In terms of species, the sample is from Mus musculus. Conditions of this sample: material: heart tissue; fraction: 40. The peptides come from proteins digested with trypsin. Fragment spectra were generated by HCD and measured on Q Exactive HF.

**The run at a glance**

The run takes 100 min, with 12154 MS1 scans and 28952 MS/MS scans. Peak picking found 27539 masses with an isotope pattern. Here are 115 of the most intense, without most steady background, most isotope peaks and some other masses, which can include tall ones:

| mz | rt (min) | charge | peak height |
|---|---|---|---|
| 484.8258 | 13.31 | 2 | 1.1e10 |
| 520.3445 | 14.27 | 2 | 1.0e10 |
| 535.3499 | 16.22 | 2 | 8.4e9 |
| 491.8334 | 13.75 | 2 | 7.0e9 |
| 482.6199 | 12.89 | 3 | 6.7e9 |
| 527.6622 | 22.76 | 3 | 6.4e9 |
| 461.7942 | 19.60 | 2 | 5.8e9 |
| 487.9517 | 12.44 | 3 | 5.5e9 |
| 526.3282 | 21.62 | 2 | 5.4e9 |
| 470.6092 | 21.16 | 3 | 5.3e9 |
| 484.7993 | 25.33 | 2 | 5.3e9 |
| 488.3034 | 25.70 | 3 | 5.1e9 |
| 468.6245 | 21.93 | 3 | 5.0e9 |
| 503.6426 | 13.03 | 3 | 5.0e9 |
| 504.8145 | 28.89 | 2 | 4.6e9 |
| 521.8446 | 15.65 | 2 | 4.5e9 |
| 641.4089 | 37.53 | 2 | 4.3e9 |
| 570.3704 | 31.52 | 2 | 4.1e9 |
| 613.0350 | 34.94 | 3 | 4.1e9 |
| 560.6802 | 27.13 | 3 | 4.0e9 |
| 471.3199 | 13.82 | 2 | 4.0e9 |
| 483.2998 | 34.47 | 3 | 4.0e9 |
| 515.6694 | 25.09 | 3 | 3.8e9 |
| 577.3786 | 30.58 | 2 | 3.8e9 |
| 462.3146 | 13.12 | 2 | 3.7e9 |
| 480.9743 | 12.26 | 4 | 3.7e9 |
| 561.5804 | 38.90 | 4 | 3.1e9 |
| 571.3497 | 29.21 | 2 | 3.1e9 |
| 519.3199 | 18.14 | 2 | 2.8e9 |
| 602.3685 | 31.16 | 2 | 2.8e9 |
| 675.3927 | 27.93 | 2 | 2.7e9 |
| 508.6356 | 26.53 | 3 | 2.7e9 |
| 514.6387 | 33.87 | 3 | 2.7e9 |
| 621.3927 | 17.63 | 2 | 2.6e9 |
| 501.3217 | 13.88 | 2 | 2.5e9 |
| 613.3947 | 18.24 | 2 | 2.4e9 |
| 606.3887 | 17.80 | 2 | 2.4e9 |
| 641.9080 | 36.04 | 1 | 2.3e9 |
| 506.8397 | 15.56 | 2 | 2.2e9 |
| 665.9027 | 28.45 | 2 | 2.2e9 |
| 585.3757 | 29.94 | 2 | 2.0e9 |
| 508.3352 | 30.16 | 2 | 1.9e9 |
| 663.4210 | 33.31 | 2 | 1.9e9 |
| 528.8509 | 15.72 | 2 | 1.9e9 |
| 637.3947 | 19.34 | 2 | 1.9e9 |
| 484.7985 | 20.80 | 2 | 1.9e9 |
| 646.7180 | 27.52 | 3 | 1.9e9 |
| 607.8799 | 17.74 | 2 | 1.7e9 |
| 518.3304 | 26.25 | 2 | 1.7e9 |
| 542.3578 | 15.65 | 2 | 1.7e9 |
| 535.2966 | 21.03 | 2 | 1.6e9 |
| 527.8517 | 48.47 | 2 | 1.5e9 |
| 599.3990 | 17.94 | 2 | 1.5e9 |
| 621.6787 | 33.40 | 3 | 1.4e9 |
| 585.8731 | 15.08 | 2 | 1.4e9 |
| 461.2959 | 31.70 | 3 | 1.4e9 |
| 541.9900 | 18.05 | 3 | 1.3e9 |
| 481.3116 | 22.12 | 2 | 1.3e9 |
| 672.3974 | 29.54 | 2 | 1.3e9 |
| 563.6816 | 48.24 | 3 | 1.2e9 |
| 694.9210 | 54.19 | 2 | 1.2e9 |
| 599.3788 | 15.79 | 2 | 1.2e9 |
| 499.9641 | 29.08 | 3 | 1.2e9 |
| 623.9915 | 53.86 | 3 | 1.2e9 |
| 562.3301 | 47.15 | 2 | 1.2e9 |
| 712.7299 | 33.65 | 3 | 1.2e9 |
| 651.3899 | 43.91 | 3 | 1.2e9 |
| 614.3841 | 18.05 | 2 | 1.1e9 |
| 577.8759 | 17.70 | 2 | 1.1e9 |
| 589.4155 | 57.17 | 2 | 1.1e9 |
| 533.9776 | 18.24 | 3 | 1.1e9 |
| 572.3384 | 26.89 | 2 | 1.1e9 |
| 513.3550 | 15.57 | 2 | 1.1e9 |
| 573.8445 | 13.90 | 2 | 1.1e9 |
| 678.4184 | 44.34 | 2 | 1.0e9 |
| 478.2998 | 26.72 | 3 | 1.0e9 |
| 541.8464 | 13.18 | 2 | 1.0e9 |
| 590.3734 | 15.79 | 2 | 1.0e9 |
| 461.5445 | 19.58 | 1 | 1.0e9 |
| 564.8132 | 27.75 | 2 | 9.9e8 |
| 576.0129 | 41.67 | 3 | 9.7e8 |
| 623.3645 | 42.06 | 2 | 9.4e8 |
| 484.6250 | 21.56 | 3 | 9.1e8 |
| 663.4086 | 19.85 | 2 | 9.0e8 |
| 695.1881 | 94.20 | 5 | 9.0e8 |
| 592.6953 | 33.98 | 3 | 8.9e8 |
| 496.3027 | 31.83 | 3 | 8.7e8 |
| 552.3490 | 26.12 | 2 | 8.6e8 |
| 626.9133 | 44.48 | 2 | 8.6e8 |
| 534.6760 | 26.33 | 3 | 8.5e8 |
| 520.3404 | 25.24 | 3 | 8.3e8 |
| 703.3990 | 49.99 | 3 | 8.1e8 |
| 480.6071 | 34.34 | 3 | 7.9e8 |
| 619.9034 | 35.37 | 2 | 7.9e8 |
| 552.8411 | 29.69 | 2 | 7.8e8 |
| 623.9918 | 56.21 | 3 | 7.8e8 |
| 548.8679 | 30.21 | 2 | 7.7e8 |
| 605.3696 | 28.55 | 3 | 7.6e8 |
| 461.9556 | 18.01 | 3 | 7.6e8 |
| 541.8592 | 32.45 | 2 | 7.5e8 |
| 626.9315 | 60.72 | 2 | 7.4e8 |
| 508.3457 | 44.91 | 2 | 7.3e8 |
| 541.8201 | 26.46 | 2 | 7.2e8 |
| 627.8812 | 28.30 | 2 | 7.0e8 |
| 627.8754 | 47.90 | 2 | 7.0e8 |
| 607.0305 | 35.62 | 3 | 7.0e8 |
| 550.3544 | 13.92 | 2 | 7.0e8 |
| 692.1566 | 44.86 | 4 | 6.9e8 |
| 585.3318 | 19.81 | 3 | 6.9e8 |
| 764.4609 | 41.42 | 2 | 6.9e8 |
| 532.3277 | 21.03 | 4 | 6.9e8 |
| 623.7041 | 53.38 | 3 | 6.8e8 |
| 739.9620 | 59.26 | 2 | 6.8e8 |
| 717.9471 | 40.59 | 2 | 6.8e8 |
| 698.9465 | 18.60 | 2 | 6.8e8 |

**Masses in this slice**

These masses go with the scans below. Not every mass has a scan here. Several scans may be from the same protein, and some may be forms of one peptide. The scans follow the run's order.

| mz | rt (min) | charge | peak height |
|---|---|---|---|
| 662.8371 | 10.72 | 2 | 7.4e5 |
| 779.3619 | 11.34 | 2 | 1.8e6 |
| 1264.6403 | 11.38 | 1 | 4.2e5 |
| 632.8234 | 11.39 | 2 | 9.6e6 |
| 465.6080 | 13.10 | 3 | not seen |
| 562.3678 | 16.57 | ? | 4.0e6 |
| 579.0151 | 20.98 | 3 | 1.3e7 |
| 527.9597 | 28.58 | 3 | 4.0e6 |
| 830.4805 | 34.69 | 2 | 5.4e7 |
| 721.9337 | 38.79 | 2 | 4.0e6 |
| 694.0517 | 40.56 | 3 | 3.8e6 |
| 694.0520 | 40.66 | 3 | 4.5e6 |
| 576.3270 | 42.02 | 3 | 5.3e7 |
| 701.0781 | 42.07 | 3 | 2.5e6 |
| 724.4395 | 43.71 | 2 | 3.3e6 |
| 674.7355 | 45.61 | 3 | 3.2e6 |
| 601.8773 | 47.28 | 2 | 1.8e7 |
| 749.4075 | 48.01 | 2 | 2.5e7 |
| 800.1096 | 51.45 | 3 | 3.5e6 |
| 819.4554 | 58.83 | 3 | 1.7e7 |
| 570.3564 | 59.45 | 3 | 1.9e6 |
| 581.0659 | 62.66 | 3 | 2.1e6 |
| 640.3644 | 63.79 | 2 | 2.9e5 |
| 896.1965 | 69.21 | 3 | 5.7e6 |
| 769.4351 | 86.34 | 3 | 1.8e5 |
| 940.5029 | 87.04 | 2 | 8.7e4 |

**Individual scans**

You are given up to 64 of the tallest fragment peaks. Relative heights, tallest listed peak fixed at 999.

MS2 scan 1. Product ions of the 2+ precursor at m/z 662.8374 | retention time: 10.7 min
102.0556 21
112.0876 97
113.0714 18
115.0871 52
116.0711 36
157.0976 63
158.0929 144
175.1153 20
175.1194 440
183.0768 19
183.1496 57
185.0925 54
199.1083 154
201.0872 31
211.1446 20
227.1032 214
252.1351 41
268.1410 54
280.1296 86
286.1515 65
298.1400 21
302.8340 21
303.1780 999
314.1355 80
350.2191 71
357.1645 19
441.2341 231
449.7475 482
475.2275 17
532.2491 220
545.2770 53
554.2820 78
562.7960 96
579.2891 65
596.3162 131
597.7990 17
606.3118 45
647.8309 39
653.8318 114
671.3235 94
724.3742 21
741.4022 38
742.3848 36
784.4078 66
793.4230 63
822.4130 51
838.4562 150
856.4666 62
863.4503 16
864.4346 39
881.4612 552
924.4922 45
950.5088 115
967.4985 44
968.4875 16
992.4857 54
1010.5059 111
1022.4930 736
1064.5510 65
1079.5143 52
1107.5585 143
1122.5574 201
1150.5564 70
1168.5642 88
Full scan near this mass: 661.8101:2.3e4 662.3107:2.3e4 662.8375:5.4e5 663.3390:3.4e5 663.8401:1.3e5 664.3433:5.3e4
Sequence: [Acetyl]-ASPEPLRGGDGAR, confident, 99%
Source protein: Syncoilin (Sync, Q9EPM5)
What each peak is:
immonium E: 102.0556
immonium R-NH3: 112.0876
internal-SP-CO: 157.0976
y1-NH3: 158.0929
y1: 175.1194
b2-H2O: 183.0768
internal-PL-CO: 183.1496
internal-SP: 185.0925
internal-PE-CO: 199.1083
b2: 201.0872
internal-PL: 211.1446
internal-PE: 227.1032
b3-H2O: 280.1296
y3-NH3: 286.1515
b3: 298.1400
y3: 303.1780
internal-SPE: 314.1355
y9-NH3++: 441.2341
y9++: 449.7475
y5: 475.2275
y6: 532.2491
y11-NH3++: 554.2820
y11++: 562.7960
internal-PLRGGD: 596.3162
y12-NH3++: 597.7990
y12++: 606.3118
prec-H2O++: 653.8318
y7-NH3: 671.3235
y8-NH3: 784.4078
b7: 793.4230
y9-NH3: 881.4612
y10-NH3: 1010.5059
b10: 1022.4930
b11: 1079.5143
y11-NH3: 1107.5585
a12: 1122.5574
b12: 1150.5564

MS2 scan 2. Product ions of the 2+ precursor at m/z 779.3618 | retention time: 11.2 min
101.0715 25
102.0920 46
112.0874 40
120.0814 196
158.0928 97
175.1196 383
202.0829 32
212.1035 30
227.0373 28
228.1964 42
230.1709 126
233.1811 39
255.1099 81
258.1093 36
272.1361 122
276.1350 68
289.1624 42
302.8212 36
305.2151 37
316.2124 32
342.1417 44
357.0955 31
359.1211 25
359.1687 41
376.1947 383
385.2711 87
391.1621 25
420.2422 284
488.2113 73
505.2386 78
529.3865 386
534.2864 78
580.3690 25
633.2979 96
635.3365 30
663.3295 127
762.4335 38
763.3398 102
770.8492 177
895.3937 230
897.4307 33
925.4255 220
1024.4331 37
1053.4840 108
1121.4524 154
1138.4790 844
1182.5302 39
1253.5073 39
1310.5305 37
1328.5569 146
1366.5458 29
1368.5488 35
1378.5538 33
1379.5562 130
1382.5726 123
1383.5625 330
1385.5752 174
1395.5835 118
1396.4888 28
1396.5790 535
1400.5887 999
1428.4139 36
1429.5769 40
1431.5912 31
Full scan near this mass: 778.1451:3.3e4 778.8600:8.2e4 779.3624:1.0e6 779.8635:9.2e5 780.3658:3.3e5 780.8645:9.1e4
Sequence: [TMTpro]-DNEDFQESNR, confident, 99%
Source protein: Ceruloplasmin (Cp, Q61147)
What each peak is:
immonium Q: 101.0715
immonium R-NH3: 112.0874
immonium F: 120.0814
y1-NH3: 158.0928
y1: 175.1196
internal-SN: 202.0829
internal-QE: 258.1093
y2-NH3: 272.1361
internal-FQ: 276.1350
y2: 289.1624
cleaved tag: 305.2151
internal-NED: 359.1211
y3-NH3: 359.1687
y3: 376.1947
internal-DFQ: 391.1621
b1: 420.2422
y4-NH3: 488.2113
y4: 505.2386
b2: 534.2864
y5: 633.2979
a3: 635.3365
b3: 663.3295
y6-NH3: 763.3398
prec-NH3++: 770.8492
y7: 895.3937
a5: 897.4307
b5: 925.4255
y8: 1024.4331
b6: 1053.4840
y9-NH3: 1121.4524
y9: 1138.4790
b7: 1182.5302

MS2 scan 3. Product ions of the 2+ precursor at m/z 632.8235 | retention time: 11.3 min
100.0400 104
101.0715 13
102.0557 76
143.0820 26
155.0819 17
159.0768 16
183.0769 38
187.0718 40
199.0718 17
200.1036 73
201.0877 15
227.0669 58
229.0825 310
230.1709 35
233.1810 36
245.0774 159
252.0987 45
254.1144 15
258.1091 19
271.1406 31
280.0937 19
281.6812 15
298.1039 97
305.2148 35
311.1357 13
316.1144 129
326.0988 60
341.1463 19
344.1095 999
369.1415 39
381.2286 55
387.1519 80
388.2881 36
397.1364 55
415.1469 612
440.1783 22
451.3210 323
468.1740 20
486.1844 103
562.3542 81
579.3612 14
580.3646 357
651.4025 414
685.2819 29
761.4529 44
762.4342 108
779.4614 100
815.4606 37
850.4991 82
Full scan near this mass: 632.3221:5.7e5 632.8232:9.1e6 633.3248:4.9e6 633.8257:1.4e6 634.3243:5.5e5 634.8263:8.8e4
Sequence: [Acetyl]-GEDAAQAEK[TMTpro], confident, 99%
Source protein: Caveolae-associated protein 2 (Cavin2, Q63918)
What each peak is:
b1: 100.0400
immonium Q: 101.0715
immonium E: 102.0557
internal-AA: 143.0820
internal-DA-CO: 159.0768
internal-DA: 187.0718
internal-AQ: 200.1036
a2: 201.0877
internal-ED-H2O: 227.0669
b2: 229.0825
internal-ED: 245.0774
internal-DAA: 258.1091
internal-AAQ: 271.1406
cleaved tag: 305.2148
a3: 316.1144
b3-H2O: 326.0988
b3: 344.1095
y4-H2O++: 381.2286
a4: 387.1519
b4-H2O: 397.1364
b4: 415.1469
y1: 451.3210
b5-H2O: 468.1740
b5: 486.1844
y2-H2O: 562.3542
y2: 580.3646
y3: 651.4025
b7: 685.2819
y4-H2O: 761.4529
y4-NH3: 762.4342
y4: 779.4614
y5: 850.4991

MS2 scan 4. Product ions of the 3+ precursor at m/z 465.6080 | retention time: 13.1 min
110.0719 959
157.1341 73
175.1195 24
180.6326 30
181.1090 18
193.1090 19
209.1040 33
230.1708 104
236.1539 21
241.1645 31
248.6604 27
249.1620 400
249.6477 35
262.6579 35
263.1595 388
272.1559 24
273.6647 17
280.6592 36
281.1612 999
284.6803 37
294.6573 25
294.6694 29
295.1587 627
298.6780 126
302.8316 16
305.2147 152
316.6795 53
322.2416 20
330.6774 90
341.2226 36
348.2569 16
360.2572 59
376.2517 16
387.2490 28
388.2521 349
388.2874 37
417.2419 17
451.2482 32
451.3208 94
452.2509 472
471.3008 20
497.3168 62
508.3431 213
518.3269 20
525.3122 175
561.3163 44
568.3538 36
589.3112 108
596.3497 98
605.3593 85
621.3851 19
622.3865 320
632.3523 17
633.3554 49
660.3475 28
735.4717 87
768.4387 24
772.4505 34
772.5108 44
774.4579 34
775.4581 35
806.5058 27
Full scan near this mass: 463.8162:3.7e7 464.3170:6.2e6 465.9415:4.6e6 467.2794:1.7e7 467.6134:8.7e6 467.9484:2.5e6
Sequence: [TMTpro]-M[Oxidation]HAINGK[TMTpro], confident, 99%
Source protein: Ceruloplasmin (Cp, Q61147) (or a close relative)
What each peak is:
immonium H: 110.0719
internal-HA-CO: 181.1090
internal-HA: 209.1040
b2++: 295.1587
cleaved tag: 305.2147
b3++: 330.6774
y1: 451.3208
b1: 452.2509
y2: 508.3431
b2-CH4SO: 525.3122
a2: 561.3163
b2: 589.3112
b3-CH4SO: 596.3497
y3-NH3: 605.3593
y3: 622.3865
a3: 632.3523
b3: 660.3475
y4: 735.4717
y5: 806.5058

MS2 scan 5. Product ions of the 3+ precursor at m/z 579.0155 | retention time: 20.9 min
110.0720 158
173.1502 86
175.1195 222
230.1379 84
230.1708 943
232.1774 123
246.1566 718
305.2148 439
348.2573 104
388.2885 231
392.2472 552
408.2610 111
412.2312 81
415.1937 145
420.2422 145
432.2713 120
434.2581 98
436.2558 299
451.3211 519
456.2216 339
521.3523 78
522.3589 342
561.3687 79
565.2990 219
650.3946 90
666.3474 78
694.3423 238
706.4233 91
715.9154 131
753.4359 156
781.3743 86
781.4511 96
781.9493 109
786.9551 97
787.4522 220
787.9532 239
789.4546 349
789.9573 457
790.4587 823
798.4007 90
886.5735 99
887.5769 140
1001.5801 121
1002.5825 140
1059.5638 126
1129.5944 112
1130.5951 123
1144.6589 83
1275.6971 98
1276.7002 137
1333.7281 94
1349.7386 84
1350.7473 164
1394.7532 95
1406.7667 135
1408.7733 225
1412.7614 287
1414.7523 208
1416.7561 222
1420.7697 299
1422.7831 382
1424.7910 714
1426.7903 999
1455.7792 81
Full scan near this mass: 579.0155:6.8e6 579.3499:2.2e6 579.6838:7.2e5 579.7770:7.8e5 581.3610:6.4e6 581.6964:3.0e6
Sequence: [TMTpro]-MEESK[TMTpro]AK[TMTpro], fairly confident, 90%
Source protein: Heat shock protein HSP 90-beta (Hsp90ab1, P11499)
What each peak is:
cleaved tag: 305.2148
a1: 408.2610
b1: 436.2558
y1: 451.3211
y4++: 521.3523
y2: 522.3589
b2: 565.2990
y6++: 650.3946
a3: 666.3474
b3: 694.3423
b4: 781.3743

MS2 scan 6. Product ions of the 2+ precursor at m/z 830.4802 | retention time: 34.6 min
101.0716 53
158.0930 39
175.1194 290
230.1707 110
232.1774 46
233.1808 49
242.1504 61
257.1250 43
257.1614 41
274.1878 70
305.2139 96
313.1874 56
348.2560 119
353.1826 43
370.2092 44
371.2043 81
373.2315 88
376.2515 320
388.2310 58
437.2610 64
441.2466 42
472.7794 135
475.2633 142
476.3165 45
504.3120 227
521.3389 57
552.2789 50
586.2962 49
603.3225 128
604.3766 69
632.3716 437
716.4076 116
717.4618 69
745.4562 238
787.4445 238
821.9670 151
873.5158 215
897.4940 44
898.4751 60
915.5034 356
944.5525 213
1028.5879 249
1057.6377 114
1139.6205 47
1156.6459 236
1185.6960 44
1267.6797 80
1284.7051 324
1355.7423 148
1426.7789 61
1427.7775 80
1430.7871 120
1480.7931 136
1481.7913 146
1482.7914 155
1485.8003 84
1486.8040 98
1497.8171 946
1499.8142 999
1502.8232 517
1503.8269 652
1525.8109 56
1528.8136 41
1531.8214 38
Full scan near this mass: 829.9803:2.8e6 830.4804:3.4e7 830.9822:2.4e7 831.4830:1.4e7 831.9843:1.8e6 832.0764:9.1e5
Sequence: [TMTpro]-AQQIQALQSNVR, confident, 99%
Source protein: Fibrinogen alpha chain (Fga, E9PV24)
What each peak is:
immonium Q: 101.0716
y1-NH3: 158.0930
y1: 175.1194
internal-QI: 242.1504
internal-QQ: 257.1250
y2-NH3: 257.1614
y2: 274.1878
cleaved tag: 305.2139
internal-IQA: 313.1874
a1: 348.2560
internal-QQI: 370.2092
y3-NH3: 371.2043
b1: 376.2515
y3: 388.2310
internal-QIQA: 441.2466
y4: 475.2633
a2: 476.3165
b2: 504.3120
y5-NH3: 586.2962
y5: 603.3225
a3: 604.3766
b3: 632.3716
y6: 716.4076
a4: 717.4618
b4: 745.4562
y7: 787.4445
prec-NH3++: 821.9670
b5: 873.5158
y8-H2O: 897.4940
y8-NH3: 898.4751
y8: 915.5034
b6: 944.5525
y9: 1028.5879
b7: 1057.6377
y10-NH3: 1139.6205
y10: 1156.6459
b8: 1185.6960
y11-NH3: 1267.6797
y11: 1284.7051

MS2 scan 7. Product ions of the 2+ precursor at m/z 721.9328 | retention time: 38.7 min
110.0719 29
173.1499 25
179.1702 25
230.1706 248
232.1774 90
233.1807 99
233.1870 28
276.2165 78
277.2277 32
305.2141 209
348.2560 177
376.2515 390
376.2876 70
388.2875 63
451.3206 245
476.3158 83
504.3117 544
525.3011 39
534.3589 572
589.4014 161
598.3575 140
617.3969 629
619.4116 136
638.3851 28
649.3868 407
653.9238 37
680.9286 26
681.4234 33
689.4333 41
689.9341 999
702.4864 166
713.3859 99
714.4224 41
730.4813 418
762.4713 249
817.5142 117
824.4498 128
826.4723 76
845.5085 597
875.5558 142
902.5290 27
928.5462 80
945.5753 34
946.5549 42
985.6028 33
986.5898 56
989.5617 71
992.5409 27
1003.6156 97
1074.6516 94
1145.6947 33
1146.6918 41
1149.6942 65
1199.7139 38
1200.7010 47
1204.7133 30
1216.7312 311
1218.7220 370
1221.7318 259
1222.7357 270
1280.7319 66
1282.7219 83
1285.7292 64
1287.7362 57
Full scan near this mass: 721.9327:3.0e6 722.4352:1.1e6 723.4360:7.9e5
Sequence: [TMTpro]-AQLIDM[Oxidation]K[TMTpro], confident, 99%
Source protein: Fibrinogen alpha chain (Fga, E9PV24)
What each peak is:
cleaved tag: 305.2141
a1: 348.2560
b1: 376.2515
y1: 451.3206
a2: 476.3158
b2: 504.3117
y6-H2O++: 525.3011
y2-CH4SO: 534.3589
a3: 589.4014
y2: 598.3575
b3: 617.3969
y3-CH4SO: 649.3868
prec-CH4SO++: 689.9341
a4: 702.4864
y3: 713.3859
b4: 730.4813
y4-CH4SO: 762.4713
a5: 817.5142
y4: 826.4723
b5: 845.5085
y5-CH4SO: 875.5558
b6-CH4SO: 928.5462
b6: 992.5409
y6-CH4SO: 1003.6156

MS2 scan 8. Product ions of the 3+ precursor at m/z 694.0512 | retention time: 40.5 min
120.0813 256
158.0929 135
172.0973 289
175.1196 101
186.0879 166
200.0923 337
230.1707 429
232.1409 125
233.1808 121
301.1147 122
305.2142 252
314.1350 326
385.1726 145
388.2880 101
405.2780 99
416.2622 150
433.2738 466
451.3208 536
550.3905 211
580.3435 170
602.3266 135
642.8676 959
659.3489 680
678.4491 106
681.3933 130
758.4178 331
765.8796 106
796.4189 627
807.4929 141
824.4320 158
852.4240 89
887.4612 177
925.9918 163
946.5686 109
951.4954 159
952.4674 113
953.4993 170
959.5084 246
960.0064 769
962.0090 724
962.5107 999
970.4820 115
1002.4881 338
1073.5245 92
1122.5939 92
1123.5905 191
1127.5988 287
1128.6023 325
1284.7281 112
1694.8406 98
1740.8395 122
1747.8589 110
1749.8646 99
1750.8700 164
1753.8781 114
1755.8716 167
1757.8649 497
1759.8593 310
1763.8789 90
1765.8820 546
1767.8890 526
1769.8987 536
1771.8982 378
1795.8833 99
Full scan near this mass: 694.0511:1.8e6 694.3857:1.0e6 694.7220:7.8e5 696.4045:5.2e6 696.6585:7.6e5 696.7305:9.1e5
Sequence: [TMTpro]-QFTDSSFREQVK[TMTpro], confident, 99%
Source protein: Ceruloplasmin (Cp, Q61147)
What each peak is:
immonium F: 120.0813
cleaved tag: 305.2142
a1: 405.2780
b1: 433.2738
y1: 451.3208
y2: 550.3905
b2: 580.3435
y8++: 642.8676
y3: 678.4491
b3: 681.3933
b10++: 765.8796
b4: 796.4189
y4: 807.4929
y11++: 824.4320
y5-NH3: 946.5686
b6-H2O: 952.4674
b6: 970.4820
y8: 1284.7281

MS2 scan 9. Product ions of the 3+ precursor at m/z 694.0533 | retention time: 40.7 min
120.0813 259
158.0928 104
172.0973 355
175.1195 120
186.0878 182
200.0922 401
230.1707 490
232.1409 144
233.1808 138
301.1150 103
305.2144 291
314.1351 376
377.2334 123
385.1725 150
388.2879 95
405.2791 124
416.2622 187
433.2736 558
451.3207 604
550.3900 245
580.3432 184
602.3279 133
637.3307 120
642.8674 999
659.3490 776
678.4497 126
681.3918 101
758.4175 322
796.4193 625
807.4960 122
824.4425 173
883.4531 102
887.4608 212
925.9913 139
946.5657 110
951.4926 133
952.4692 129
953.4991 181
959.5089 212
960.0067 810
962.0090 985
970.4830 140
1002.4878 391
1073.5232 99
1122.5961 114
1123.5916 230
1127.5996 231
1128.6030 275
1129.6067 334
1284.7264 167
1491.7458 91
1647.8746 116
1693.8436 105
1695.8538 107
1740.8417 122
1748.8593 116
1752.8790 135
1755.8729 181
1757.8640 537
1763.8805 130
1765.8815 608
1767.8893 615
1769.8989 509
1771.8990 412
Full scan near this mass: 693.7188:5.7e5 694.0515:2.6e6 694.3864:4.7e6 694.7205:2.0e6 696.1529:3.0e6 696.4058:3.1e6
Same precursor as scan 8 and at about the same time. Recurring here: scan 8's b6, y1, y2, y3, y4, y8, y8++ and y11++.
Sequence: [TMTpro]-QFTDSSFREQVK[TMTpro], confident, 99%
Source protein: Ceruloplasmin (Cp, Q61147)
What each peak is:
immonium F: 120.0813
cleaved tag: 305.2144
a1: 405.2791
b1: 433.2736
y1: 451.3207
y2: 550.3900
b2: 580.3432
b8++: 637.3307
y8++: 642.8674
y3: 678.4497
b3: 681.3918
b4: 796.4193
y4: 807.4960
y11++: 824.4425
b5: 883.4531
y5-NH3: 946.5657
b6-H2O: 952.4692
b6: 970.4830
y8: 1284.7264
y11: 1647.8746

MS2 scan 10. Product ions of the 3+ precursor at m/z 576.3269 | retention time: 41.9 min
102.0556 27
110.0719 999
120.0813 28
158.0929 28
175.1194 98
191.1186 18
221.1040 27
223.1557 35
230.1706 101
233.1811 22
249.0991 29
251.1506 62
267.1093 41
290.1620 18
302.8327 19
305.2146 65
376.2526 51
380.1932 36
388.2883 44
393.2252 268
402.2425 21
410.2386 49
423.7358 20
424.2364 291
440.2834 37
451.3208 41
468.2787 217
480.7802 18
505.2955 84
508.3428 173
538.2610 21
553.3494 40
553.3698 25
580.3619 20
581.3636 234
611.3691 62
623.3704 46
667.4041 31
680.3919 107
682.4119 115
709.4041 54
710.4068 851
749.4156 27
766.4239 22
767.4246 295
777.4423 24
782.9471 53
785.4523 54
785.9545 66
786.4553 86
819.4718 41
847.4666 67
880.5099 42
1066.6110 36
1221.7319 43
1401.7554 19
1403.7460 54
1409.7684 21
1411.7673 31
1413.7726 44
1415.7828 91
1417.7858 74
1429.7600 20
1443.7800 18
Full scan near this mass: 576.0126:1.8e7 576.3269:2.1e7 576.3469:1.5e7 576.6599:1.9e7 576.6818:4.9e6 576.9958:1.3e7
Sequence: [TMTpro]-YLEHLSGDGK[TMTpro], confident, 99%
Source protein: ATP-dependent 6-phosphofructokinase, platelet type (Pfkp, Q9WUA3)
What each peak is:
immonium E: 102.0556
immonium H: 110.0719
internal-HL-CO: 223.1557
internal-EH-H2O: 249.0991
internal-HL: 251.1506
internal-EH: 267.1093
cleaved tag: 305.2146
internal-LEH: 380.1932
b4++: 424.2364
a1: 440.2834
y1: 451.3208
b1: 468.2787
b5++: 480.7802
y2: 508.3428
a2: 553.3698
b2: 581.3636
y3: 623.3704
y4: 680.3919
a3: 682.4119
b3: 710.4068
y5-H2O: 749.4156
y5: 767.4246
a4: 819.4718
b4: 847.4666
y6: 880.5099

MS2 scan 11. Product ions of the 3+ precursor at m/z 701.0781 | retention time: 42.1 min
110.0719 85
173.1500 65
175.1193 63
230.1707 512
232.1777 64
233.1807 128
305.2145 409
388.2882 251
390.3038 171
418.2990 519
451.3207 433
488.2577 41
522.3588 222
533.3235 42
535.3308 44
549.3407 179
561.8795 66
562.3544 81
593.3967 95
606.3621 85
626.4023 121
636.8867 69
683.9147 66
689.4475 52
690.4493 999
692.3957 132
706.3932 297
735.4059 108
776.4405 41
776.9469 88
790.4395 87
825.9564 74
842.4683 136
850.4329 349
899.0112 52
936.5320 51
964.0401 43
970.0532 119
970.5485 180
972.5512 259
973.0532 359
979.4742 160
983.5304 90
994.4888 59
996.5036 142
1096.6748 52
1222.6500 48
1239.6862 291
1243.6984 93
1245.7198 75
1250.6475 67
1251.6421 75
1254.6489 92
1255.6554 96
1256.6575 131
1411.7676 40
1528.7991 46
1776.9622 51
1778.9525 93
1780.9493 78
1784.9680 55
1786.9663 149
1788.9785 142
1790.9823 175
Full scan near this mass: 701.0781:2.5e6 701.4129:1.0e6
Sequence: [TMTpro]-LMGEDEK[TMTpro]PAAK[TMTpro], confident, 99%
Source protein: Prefoldin subunit 2 (Pfdn2, O70591)
What each peak is:
cleaved tag: 305.2145
a1: 390.3038
b1: 418.2990
y1: 451.3207
y2: 522.3588
b2: 549.3407
y5++: 561.8795
internal-EK[TMTpro]: 562.3544
y3: 593.3967
b3: 606.3621
y6++: 626.4023
y7++: 683.9147
y4: 690.4493
b7++: 706.3932
b4: 735.4059
y9++: 776.9469
b9++: 790.4395
b10++: 825.9564
y10++: 842.4683
b5: 850.4329
b6: 979.4742
b7: 1411.7676

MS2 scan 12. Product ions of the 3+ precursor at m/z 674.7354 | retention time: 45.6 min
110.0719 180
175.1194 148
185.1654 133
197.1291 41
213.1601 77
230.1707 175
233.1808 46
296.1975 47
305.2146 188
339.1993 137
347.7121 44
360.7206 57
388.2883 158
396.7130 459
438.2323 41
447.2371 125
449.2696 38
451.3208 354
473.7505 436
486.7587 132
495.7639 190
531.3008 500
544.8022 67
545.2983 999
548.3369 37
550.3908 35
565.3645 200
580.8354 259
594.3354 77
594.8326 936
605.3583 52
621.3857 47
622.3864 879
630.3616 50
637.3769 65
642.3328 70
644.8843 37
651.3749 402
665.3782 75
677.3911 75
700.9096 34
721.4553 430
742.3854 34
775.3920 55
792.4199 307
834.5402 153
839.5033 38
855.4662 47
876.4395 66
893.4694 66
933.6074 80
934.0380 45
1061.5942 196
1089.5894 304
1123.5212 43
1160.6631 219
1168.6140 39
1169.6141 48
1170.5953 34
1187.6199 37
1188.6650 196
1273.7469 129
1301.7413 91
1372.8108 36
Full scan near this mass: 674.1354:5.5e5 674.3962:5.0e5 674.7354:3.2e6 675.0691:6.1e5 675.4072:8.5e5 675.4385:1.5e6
Sequence: [TMTpro]-RTDDTPVVLVGNK[TMTpro], confident, 99%
Source protein: GTP-binding protein Rit1 (Rit1, P70426)
What each peak is:
internal-VL-CO: 185.1654
internal-PV: 197.1291
internal-VL: 213.1601
internal-PVV: 296.1975
cleaved tag: 305.2146
b3++: 339.1993
b4++: 396.7130
b5-H2O++: 438.2323
b5++: 447.2371
y10+++: 449.2696
y1: 451.3208
b6-H2O++: 486.7587
b6++: 495.7639
b7++: 545.2983
y2-NH3: 548.3369
y2: 565.3645
b8++: 594.8326
y3-NH3: 605.3583
y3: 622.3864
b9++: 651.3749
b3: 677.3911
b10++: 700.9096
y4: 721.4553
b4-NH3: 775.3920
b4: 792.4199
y5: 834.5402
b5-NH3: 876.4395
b5: 893.4694
y6: 933.6074
a7: 1061.5942
b7: 1089.5894
a8: 1160.6631
b8: 1188.6650
a9: 1273.7469
b9: 1301.7413

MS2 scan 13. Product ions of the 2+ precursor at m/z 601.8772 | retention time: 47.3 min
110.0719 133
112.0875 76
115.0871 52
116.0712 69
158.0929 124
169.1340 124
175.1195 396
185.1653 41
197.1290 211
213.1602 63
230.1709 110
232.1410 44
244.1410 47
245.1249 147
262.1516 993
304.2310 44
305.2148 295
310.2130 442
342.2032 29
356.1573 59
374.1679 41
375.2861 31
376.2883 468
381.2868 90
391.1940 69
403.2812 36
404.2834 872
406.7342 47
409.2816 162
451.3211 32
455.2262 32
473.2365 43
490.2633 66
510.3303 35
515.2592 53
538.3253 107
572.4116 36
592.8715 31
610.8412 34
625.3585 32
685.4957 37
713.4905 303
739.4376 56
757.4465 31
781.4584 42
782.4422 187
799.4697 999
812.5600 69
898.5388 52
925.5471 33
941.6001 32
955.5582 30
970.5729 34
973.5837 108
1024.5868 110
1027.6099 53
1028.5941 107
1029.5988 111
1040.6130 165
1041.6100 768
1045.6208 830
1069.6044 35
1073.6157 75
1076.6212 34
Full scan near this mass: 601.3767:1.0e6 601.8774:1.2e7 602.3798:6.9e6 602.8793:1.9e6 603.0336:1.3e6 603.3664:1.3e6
Sequence: [TMTpro]-VPVLVESR, confident, 99%
Source protein: Sulfhydryl oxidase 1 (Qsox1, Q8BND5)
What each peak is:
immonium R-NH3: 112.0875
y1-NH3: 158.0929
internal-PV-CO: 169.1340
y1: 175.1195
internal-VL-CO: 185.1653
internal-PV: 197.1290
internal-VL: 213.1602
y2-H2O: 244.1410
y2-NH3: 245.1249
y2: 262.1516
cleaved tag: 305.2148
internal-PVL: 310.2130
internal-LVE: 342.2032
y3-NH3: 374.1679
a1: 376.2883
y3: 391.1940
b1: 404.2834
internal-PVLV: 409.2816
y4-NH3: 473.2365
y4: 490.2633
internal-PVLVE: 538.3253
a3: 572.4116
prec-H2O++: 592.8715
internal-PVLVES: 625.3585
a4: 685.4957
b4: 713.4905
y7-H2O: 781.4584
y7-NH3: 782.4422
y7: 799.4697
b5: 812.5600
b6: 941.6001

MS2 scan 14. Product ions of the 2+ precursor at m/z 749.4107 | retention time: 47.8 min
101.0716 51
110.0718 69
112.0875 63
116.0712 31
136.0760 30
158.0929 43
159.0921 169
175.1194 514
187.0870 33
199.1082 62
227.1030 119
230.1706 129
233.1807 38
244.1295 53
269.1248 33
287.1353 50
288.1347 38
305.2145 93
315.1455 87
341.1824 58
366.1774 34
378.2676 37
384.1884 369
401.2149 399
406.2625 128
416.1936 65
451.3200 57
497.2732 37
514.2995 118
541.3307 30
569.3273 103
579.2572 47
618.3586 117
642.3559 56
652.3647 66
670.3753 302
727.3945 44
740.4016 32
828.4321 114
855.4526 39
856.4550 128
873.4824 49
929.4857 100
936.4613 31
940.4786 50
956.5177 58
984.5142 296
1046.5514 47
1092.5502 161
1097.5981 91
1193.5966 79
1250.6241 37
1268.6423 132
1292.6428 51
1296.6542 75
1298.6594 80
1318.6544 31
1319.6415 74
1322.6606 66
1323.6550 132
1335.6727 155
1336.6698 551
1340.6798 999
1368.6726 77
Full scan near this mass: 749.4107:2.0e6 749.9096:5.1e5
Sequence: [TMTpro]-TYTWQIPER, confident, 99%
Source protein: Ceruloplasmin (Cp, Q61147)
What each peak is:
immonium Q: 101.0716
immonium R-NH3: 112.0875
immonium Y: 136.0760
y1-NH3: 158.0929
immonium W: 159.0921
y1: 175.1194
internal-PE-CO: 199.1082
internal-PE: 227.1030
y2-NH3: 287.1353
internal-TW: 288.1347
cleaved tag: 305.2145
internal-WQ: 315.1455
a1: 378.2676
y3-NH3: 384.1884
y3: 401.2149
b1: 406.2625
internal-TWQ: 416.1936
y4-NH3: 497.2732
y4: 514.2995
a2: 541.3307
b2: 569.3273
internal-YTWQ: 579.2572
y5: 642.3559
b3-H2O: 652.3647
b3: 670.3753
prec-H2O++: 740.4016
y6: 828.4321
b4: 856.4550
y7: 929.4857
a5: 956.5177
b5: 984.5142
y8: 1092.5502
b6: 1097.5981

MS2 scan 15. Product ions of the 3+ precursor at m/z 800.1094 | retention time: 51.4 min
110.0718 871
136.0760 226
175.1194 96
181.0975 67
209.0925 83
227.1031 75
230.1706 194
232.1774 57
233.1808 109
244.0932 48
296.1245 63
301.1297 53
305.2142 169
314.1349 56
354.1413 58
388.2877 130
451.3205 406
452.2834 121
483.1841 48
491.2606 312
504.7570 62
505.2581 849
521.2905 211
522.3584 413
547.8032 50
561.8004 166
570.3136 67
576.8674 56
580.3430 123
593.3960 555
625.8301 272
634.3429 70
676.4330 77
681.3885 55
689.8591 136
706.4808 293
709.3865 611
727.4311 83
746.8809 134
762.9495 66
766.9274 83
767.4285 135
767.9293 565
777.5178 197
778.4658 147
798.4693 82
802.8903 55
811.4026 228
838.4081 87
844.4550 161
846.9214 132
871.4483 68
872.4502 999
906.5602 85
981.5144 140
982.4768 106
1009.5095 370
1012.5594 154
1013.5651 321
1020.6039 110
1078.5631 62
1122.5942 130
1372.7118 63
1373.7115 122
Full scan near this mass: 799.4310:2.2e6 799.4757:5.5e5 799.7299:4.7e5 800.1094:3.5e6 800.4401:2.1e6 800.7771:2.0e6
Sequence: [TMTpro]-FQEYHIQQNEALAAK[TMTpro], confident, 99%
Source protein: Mitochondrial import inner membrane translocase subunit Tim9 (Timm9, Q9WV98)
What each peak is:
immonium H: 110.0718
immonium Y: 136.0760
internal-NE: 244.0932
internal-YH: 301.1297
cleaved tag: 305.2142
y1: 451.3205
b1: 452.2834
b5++: 505.2581
y2: 522.3584
b6++: 561.8004
b2: 580.3430
y3: 593.3960
b7++: 625.8301
a3: 681.3885
b8++: 689.8591
y4: 706.4808
b3: 709.3865
b9++: 746.8809
y5: 777.5178
b10-NH3++: 802.8903
b10++: 811.4026
b11-NH3++: 838.4081
a4: 844.4550
b11++: 846.9214
b4: 872.4502
y6: 906.5602
a5: 981.5144
b5: 1009.5095
y7: 1020.6039
b6: 1122.5942

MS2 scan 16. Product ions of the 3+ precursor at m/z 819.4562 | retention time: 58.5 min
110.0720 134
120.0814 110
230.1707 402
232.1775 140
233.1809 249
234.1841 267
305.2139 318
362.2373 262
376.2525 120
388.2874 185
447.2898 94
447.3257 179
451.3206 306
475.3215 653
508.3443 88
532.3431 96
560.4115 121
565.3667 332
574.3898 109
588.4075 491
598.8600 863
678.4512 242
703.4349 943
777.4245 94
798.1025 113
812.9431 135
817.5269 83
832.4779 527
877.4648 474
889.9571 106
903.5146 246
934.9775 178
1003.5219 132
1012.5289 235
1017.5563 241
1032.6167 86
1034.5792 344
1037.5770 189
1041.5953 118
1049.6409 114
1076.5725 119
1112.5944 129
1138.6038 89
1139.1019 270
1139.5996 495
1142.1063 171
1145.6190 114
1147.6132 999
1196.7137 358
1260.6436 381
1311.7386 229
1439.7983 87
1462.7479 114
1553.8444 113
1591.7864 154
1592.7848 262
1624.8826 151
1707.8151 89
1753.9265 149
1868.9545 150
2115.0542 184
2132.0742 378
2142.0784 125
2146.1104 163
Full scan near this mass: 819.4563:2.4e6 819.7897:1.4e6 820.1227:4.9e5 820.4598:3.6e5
Sequence: [TMTpro]-GLIDEANQDFTNRINK[TMTpro], confident, 99%
Source protein: Fibrinogen alpha chain (Fga, E9PV24)
What each peak is:
immonium F: 120.0814
cleaved tag: 305.2139
b1: 362.2373
a2: 447.3257
y1: 451.3206
b2: 475.3215
a3: 560.4115
y2: 565.3667
b3: 588.4075
y7++: 598.8600
y3: 678.4512
b4: 703.4349
y10++: 777.4245
y11++: 812.9431
y4-NH3: 817.5269
b5: 832.4779
y12++: 877.4648
b13++: 889.9571
b6: 903.5146
y13++: 934.9775
b15++: 1003.5219
b7: 1017.5563
y6-NH3: 1032.6167
y6: 1049.6409
b8: 1145.6190
y7: 1196.7137
b9: 1260.6436
y8: 1311.7386
y9: 1439.7983
y10: 1553.8444
y11: 1624.8826
y12: 1753.9265
y13: 1868.9545

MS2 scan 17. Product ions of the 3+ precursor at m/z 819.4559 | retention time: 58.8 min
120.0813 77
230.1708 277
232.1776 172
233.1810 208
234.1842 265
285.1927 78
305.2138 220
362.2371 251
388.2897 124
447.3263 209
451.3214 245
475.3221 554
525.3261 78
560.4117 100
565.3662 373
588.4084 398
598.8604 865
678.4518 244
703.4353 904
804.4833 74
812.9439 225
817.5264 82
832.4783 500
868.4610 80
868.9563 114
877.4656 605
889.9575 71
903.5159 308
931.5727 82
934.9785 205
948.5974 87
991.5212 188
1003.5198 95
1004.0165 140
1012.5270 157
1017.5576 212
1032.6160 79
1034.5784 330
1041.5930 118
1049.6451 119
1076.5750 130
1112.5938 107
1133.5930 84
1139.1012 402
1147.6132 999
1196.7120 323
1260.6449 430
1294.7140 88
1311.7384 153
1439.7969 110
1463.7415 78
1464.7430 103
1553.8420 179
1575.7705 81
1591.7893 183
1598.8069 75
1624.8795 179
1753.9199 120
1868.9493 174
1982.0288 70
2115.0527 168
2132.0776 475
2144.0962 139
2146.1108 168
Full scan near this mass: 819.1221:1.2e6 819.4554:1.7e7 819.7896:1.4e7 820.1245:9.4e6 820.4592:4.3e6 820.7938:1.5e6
The same precursor as scan 16 and at about the same time. Recurring here: that scan's y9, y10, y11, y11++, y12, y12++, y13 and y13++.
Sequence: [TMTpro]-GLIDEANQDFTNRINK[TMTpro], confident, 99%
Source protein: Fibrinogen alpha chain (Fga, E9PV24)
What each peak is:
immonium F: 120.0813
cleaved tag: 305.2138
b1: 362.2371
a2: 447.3263
y1: 451.3214
b2: 475.3221
y6++: 525.3261
a3: 560.4117
y2: 565.3662
b3: 588.4084
y7++: 598.8604
y3: 678.4518
b4: 703.4353
a5: 804.4833
y11++: 812.9439
y4-NH3: 817.5264
b5: 832.4783
y12-H2O++: 868.4610
y12-NH3++: 868.9563
y12++: 877.4656
b13++: 889.9575
b6: 903.5159
y5-NH3: 931.5727
y13++: 934.9785
y5: 948.5974
y14++: 991.5212
b15++: 1003.5198
b15++ M+1: 1004.0165
b7: 1017.5576
y6-NH3: 1032.6160
y6: 1049.6451
y7: 1196.7120
b9: 1260.6449
y8-NH3: 1294.7140
y8: 1311.7384
y9: 1439.7969
y10: 1553.8420
y11: 1624.8795
y12: 1753.9199
y13: 1868.9493
y14: 1982.0288

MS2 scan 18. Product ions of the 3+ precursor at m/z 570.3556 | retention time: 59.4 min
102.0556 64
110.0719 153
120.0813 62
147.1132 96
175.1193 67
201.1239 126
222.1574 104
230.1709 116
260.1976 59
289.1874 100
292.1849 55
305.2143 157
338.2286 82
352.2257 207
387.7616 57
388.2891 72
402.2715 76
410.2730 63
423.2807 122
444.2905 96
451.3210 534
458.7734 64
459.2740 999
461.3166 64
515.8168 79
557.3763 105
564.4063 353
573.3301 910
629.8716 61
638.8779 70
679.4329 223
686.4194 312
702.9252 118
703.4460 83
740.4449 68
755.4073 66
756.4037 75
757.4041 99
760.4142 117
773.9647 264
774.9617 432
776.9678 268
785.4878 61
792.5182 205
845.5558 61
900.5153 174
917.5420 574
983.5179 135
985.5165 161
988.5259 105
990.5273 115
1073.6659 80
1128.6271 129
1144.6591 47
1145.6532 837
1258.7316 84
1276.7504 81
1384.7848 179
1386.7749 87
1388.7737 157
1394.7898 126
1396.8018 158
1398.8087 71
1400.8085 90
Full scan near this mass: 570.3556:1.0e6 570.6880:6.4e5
Sequence: [TMTpro]-RLEVDIDIK[TMTpro], confident, 99%
Source protein: Fibrinogen alpha chain (Fga, E9PV24)
What each peak is:
immonium E: 102.0556
cleaved tag: 305.2143
b3++: 352.2257
y4-H2O++: 387.7616
y1: 451.3210
b5++: 459.2740
b1: 461.3166
b6++: 515.8168
b2-NH3: 557.3763
y2: 564.4063
b7++: 573.3301
b8++: 629.8716
y3: 679.4329
b3-NH3: 686.4194
b3: 703.4460
b4-NH3: 785.4878
y4: 792.5182
b5-NH3: 900.5153
b5: 917.5420
b7-NH3: 1128.6271
b7: 1145.6532
b8: 1258.7316

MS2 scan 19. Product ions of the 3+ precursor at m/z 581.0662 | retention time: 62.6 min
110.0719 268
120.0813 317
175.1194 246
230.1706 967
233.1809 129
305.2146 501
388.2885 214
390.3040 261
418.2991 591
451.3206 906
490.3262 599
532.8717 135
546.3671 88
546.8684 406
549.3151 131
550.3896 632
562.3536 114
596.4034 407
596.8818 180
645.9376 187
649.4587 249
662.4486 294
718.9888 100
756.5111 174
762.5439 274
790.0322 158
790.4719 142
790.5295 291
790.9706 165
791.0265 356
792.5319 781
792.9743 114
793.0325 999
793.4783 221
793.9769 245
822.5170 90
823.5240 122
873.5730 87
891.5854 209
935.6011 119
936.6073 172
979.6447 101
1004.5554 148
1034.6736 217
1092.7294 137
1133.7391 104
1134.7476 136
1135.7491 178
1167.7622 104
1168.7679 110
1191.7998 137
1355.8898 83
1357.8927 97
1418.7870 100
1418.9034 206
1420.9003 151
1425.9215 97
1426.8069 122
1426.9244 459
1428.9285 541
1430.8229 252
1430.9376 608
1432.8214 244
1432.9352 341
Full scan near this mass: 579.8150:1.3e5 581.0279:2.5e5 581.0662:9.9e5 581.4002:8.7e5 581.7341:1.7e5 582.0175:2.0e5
Sequence: [TMTpro]-IK[TMTpro]ELVVK[TMTpro], confident, 99%
Source protein: ATP-dependent 6-phosphofructokinase, platelet type (Pfkp, Q9WUA3)
What each peak is:
cleaved tag: 305.2146
a1: 390.3040
b1: 418.2991
y1: 451.3206
b3++: 490.3262
b4++: 546.8684
y2: 550.3896
b5++: 596.4034
b6++: 645.9376
y3: 649.4587
y6++: 662.4486
y4: 762.5439
y5-H2O: 873.5730
y5: 891.5854
b3: 979.6447
b4: 1092.7294
b5: 1191.7998

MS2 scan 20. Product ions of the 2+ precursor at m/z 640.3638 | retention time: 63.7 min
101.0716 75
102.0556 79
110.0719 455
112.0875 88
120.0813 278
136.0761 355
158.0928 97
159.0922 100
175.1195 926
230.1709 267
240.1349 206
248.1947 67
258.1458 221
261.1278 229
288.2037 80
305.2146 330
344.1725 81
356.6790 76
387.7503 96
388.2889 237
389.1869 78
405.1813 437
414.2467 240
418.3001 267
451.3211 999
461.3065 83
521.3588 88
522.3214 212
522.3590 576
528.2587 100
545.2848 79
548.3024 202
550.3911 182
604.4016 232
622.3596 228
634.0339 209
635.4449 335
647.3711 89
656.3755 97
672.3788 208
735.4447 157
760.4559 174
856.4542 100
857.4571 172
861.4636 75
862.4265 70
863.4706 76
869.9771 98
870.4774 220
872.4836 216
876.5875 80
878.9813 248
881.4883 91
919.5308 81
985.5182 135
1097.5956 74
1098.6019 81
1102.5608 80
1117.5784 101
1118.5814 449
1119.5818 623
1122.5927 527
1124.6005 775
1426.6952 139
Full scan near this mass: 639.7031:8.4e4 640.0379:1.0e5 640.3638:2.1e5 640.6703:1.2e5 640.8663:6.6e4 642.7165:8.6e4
Sequence: [TMTpro]-LVSMPSWR, fairly confident, 95%
Source protein: Actin cross-linking family 7 (Macf1, A0A571BF93)
What each peak is:
immonium R-NH3: 112.0875
y1-NH3: 158.0928
immonium W: 159.0922
y1: 175.1195
cleaved tag: 305.2146
y2-NH3: 344.1725
b1: 418.3001
y4-NH3: 528.2587
y4: 545.2848
b3: 604.4016
b4: 735.4447
y7: 862.4265
b6: 919.5308

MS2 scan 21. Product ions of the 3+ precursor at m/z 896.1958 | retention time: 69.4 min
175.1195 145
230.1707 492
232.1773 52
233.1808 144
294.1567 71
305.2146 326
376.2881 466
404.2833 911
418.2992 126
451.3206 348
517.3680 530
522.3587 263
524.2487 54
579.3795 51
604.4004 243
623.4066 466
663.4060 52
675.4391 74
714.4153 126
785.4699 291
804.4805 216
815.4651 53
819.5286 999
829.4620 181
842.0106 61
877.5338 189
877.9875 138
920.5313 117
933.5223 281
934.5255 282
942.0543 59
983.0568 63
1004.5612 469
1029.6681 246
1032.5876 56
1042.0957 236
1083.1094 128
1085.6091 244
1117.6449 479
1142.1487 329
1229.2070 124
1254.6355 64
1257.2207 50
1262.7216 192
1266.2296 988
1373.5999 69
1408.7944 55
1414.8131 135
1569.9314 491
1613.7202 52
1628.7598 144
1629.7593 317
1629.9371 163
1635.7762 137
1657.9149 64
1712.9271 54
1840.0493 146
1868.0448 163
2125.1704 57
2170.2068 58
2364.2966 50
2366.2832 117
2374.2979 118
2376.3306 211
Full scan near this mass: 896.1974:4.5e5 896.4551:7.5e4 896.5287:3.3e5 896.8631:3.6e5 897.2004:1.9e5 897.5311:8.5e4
Sequence: [TMTpro]-VISAEEALPGRTEPIPVTAK[TMTpro], confident, 99%
Source protein: Mitochondrial peptide methionine sulfoxide reductase (Msra, Q9D6Y7)
What each peak is:
cleaved tag: 305.2146
a1: 376.2881
b1: 404.2833
y1: 451.3206
b2: 517.3680
y2: 522.3587
b3: 604.4004
y3: 623.4066
b4: 675.4391
b11++: 714.4153
y12++: 785.4699
b5: 804.4805
y5: 819.5286
b13++: 829.4620
y13++: 842.0106
y14++: 877.5338
b14++: 877.9875
b6: 933.5223
b15++: 934.5255
y15++: 942.0543
b16++: 983.0568
b7: 1004.5612
y7: 1029.6681
b17++: 1032.5876
y17++: 1042.0957
b18++: 1083.1094
y18++: 1085.6091
b8: 1117.6449
y19++: 1142.1487
y12: 1569.9314
b13: 1657.9149
a15: 1840.0493
b15: 1868.0448
y18: 2170.2068

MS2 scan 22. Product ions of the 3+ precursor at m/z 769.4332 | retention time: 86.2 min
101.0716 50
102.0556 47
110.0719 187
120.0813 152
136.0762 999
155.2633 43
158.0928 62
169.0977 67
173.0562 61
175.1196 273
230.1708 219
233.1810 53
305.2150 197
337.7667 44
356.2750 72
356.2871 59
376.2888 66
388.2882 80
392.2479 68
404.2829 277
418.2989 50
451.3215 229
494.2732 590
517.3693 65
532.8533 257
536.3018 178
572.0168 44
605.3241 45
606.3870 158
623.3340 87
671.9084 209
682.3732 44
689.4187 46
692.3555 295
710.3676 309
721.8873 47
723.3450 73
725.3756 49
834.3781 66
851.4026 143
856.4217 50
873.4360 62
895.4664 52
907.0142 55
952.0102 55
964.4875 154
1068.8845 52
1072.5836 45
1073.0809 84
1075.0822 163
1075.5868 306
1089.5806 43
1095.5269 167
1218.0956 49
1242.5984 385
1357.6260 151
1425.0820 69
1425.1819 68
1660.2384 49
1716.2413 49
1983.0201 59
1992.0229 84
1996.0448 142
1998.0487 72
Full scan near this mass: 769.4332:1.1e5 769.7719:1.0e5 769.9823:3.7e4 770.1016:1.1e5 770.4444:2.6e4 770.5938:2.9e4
Sequence: [TMTpro]-VIK[TMTpro]DFMIQGGDFTAR, confident, 99%
Source protein: Peptidyl-prolyl cis-trans isomerase C (Ppic, P30412)
What each peak is:
immonium Q: 101.0716
immonium F: 120.0813
y1-NH3: 158.0928
internal-GD: 173.0562
y1: 175.1196
cleaved tag: 305.2150
a1: 376.2888
b1: 404.2829
y4: 494.2732
b2: 517.3693
b4++: 532.8533
b5++: 606.3870
b6++: 671.9084
y7: 723.3450
y8-NH3: 834.3781
y8: 851.4026
y13++: 895.4664
b11++: 907.0142
y14++: 952.0102
y9: 964.4875
y10: 1095.5269
y11: 1242.5984
y12: 1357.6260

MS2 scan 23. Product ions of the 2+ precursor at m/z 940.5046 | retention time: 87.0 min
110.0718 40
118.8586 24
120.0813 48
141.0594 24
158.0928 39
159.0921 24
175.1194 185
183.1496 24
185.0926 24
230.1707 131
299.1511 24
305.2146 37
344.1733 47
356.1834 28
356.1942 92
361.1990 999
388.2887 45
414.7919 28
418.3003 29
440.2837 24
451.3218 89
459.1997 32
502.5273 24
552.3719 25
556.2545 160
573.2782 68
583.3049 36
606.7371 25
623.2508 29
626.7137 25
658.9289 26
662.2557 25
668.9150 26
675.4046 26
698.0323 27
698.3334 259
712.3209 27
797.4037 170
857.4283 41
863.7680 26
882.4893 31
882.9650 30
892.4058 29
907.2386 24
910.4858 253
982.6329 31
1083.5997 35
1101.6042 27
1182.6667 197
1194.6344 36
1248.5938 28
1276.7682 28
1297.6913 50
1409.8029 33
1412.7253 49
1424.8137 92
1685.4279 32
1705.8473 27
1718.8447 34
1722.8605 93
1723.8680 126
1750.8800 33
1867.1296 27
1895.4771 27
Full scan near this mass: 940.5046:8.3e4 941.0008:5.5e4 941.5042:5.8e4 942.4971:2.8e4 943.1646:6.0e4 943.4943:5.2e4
Sequence: [TMTpro]-YDDVLINGLPDWR, confident, 99%
Source protein: DnaJ homolog subfamily C member 1 (Dnajc1, Q61712)
What each peak is:
y1-NH3: 158.0928
immonium W: 159.0921
y1: 175.1194
cleaved tag: 305.2146
y2-NH3: 344.1733
y2: 361.1990
a1: 440.2837
y3-NH3: 459.1997
y4-NH3: 556.2545
y4: 573.2782
b2: 583.3049
b3: 698.3334
b4: 797.4037
y7: 857.4283
a5: 882.4893
b5: 910.4858
y9: 1083.5997
y10: 1182.6667
b8: 1194.6344
y11: 1297.6913
y12: 1412.7253

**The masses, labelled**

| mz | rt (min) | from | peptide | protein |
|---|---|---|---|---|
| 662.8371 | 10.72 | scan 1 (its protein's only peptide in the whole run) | [Acetyl]-ASPEPLRGGDGAR | Sync (rests on one peptide) |
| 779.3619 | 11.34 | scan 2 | [TMTpro]-DNEDFQESNR | Cp |
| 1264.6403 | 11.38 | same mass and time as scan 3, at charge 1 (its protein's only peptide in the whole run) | [Acetyl]-GEDAAQAEK[TMTpro] | Cavin2 (rests on one peptide) |
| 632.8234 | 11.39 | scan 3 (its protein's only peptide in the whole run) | [Acetyl]-GEDAAQAEK[TMTpro] | Cavin2 (rests on one peptide) |
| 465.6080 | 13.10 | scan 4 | [TMTpro]-M[Oxidation]HAINGK[TMTpro] | Cp (or a close relative) |
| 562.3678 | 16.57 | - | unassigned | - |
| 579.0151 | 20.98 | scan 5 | [TMTpro]-MEESK[TMTpro]AK[TMTpro] | Hsp90ab1 |
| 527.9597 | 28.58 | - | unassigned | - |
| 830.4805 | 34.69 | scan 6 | [TMTpro]-AQQIQALQSNVR | Fga |
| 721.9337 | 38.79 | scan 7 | [TMTpro]-AQLIDM[Oxidation]K[TMTpro] | Fga |
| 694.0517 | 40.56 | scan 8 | [TMTpro]-QFTDSSFREQVK[TMTpro] | Cp |
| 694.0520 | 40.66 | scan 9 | [TMTpro]-QFTDSSFREQVK[TMTpro] | Cp |
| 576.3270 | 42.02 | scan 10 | [TMTpro]-YLEHLSGDGK[TMTpro] | Pfkp |
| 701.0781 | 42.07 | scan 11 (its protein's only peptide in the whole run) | [TMTpro]-LMGEDEK[TMTpro]PAAK[TMTpro] | Pfdn2 (rests on one peptide) |
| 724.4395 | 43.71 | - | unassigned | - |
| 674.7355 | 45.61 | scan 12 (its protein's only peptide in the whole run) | [TMTpro]-RTDDTPVVLVGNK[TMTpro] | Rit1 (rests on one peptide) |
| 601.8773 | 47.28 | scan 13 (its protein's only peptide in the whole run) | [TMTpro]-VPVLVESR | Qsox1 (rests on one peptide) |
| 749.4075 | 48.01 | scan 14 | [TMTpro]-TYTWQIPER | Cp |
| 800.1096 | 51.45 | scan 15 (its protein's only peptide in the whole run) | [TMTpro]-FQEYHIQQNEALAAK[TMTpro] | Timm9 (rests on one peptide) |
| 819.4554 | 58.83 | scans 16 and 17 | [TMTpro]-GLIDEANQDFTNRINK[TMTpro] | Fga |
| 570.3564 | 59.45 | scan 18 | [TMTpro]-RLEVDIDIK[TMTpro] | Fga |
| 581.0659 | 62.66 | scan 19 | [TMTpro]-IK[TMTpro]ELVVK[TMTpro] | Pfkp |
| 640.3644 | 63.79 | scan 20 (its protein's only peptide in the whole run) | [TMTpro]-LVSMPSWR | Macf1 (rests on one peptide) |
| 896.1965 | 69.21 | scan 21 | [TMTpro]-VISAEEALPGRTEPIPVTAK[TMTpro] | Msra |
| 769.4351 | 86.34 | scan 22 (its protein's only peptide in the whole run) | [TMTpro]-VIK[TMTpro]DFMIQGGDFTAR | Ppic (rests on one peptide) |
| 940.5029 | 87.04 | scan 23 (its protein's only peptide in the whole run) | [TMTpro]-YDDVLINGLPDWR | Dnajc1 (rests on one peptide) |

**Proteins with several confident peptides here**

- Scans 2, 4, 8, 9 and 14: 4 peptides of Ceruloplasmin (Cp, Q61147). These scans cover residues 248-257, 781-792, 851-859 and 953-959 of its 1061 residues. 1 of the peptides could also come from a close relative.
- Scans 6, 7, 16, 17 and 18: 4 peptides of Fibrinogen alpha chain (Fga, E9PV24). These scans cover residues 73-88 and 150-177 of its 789 residues.
- Scans 10 and 19: 2 peptides of ATP-dependent 6-phosphofructokinase, platelet type (Pfkp, Q9WUA3). These scans cover residues 15-24 and 287-293 of its 784 residues.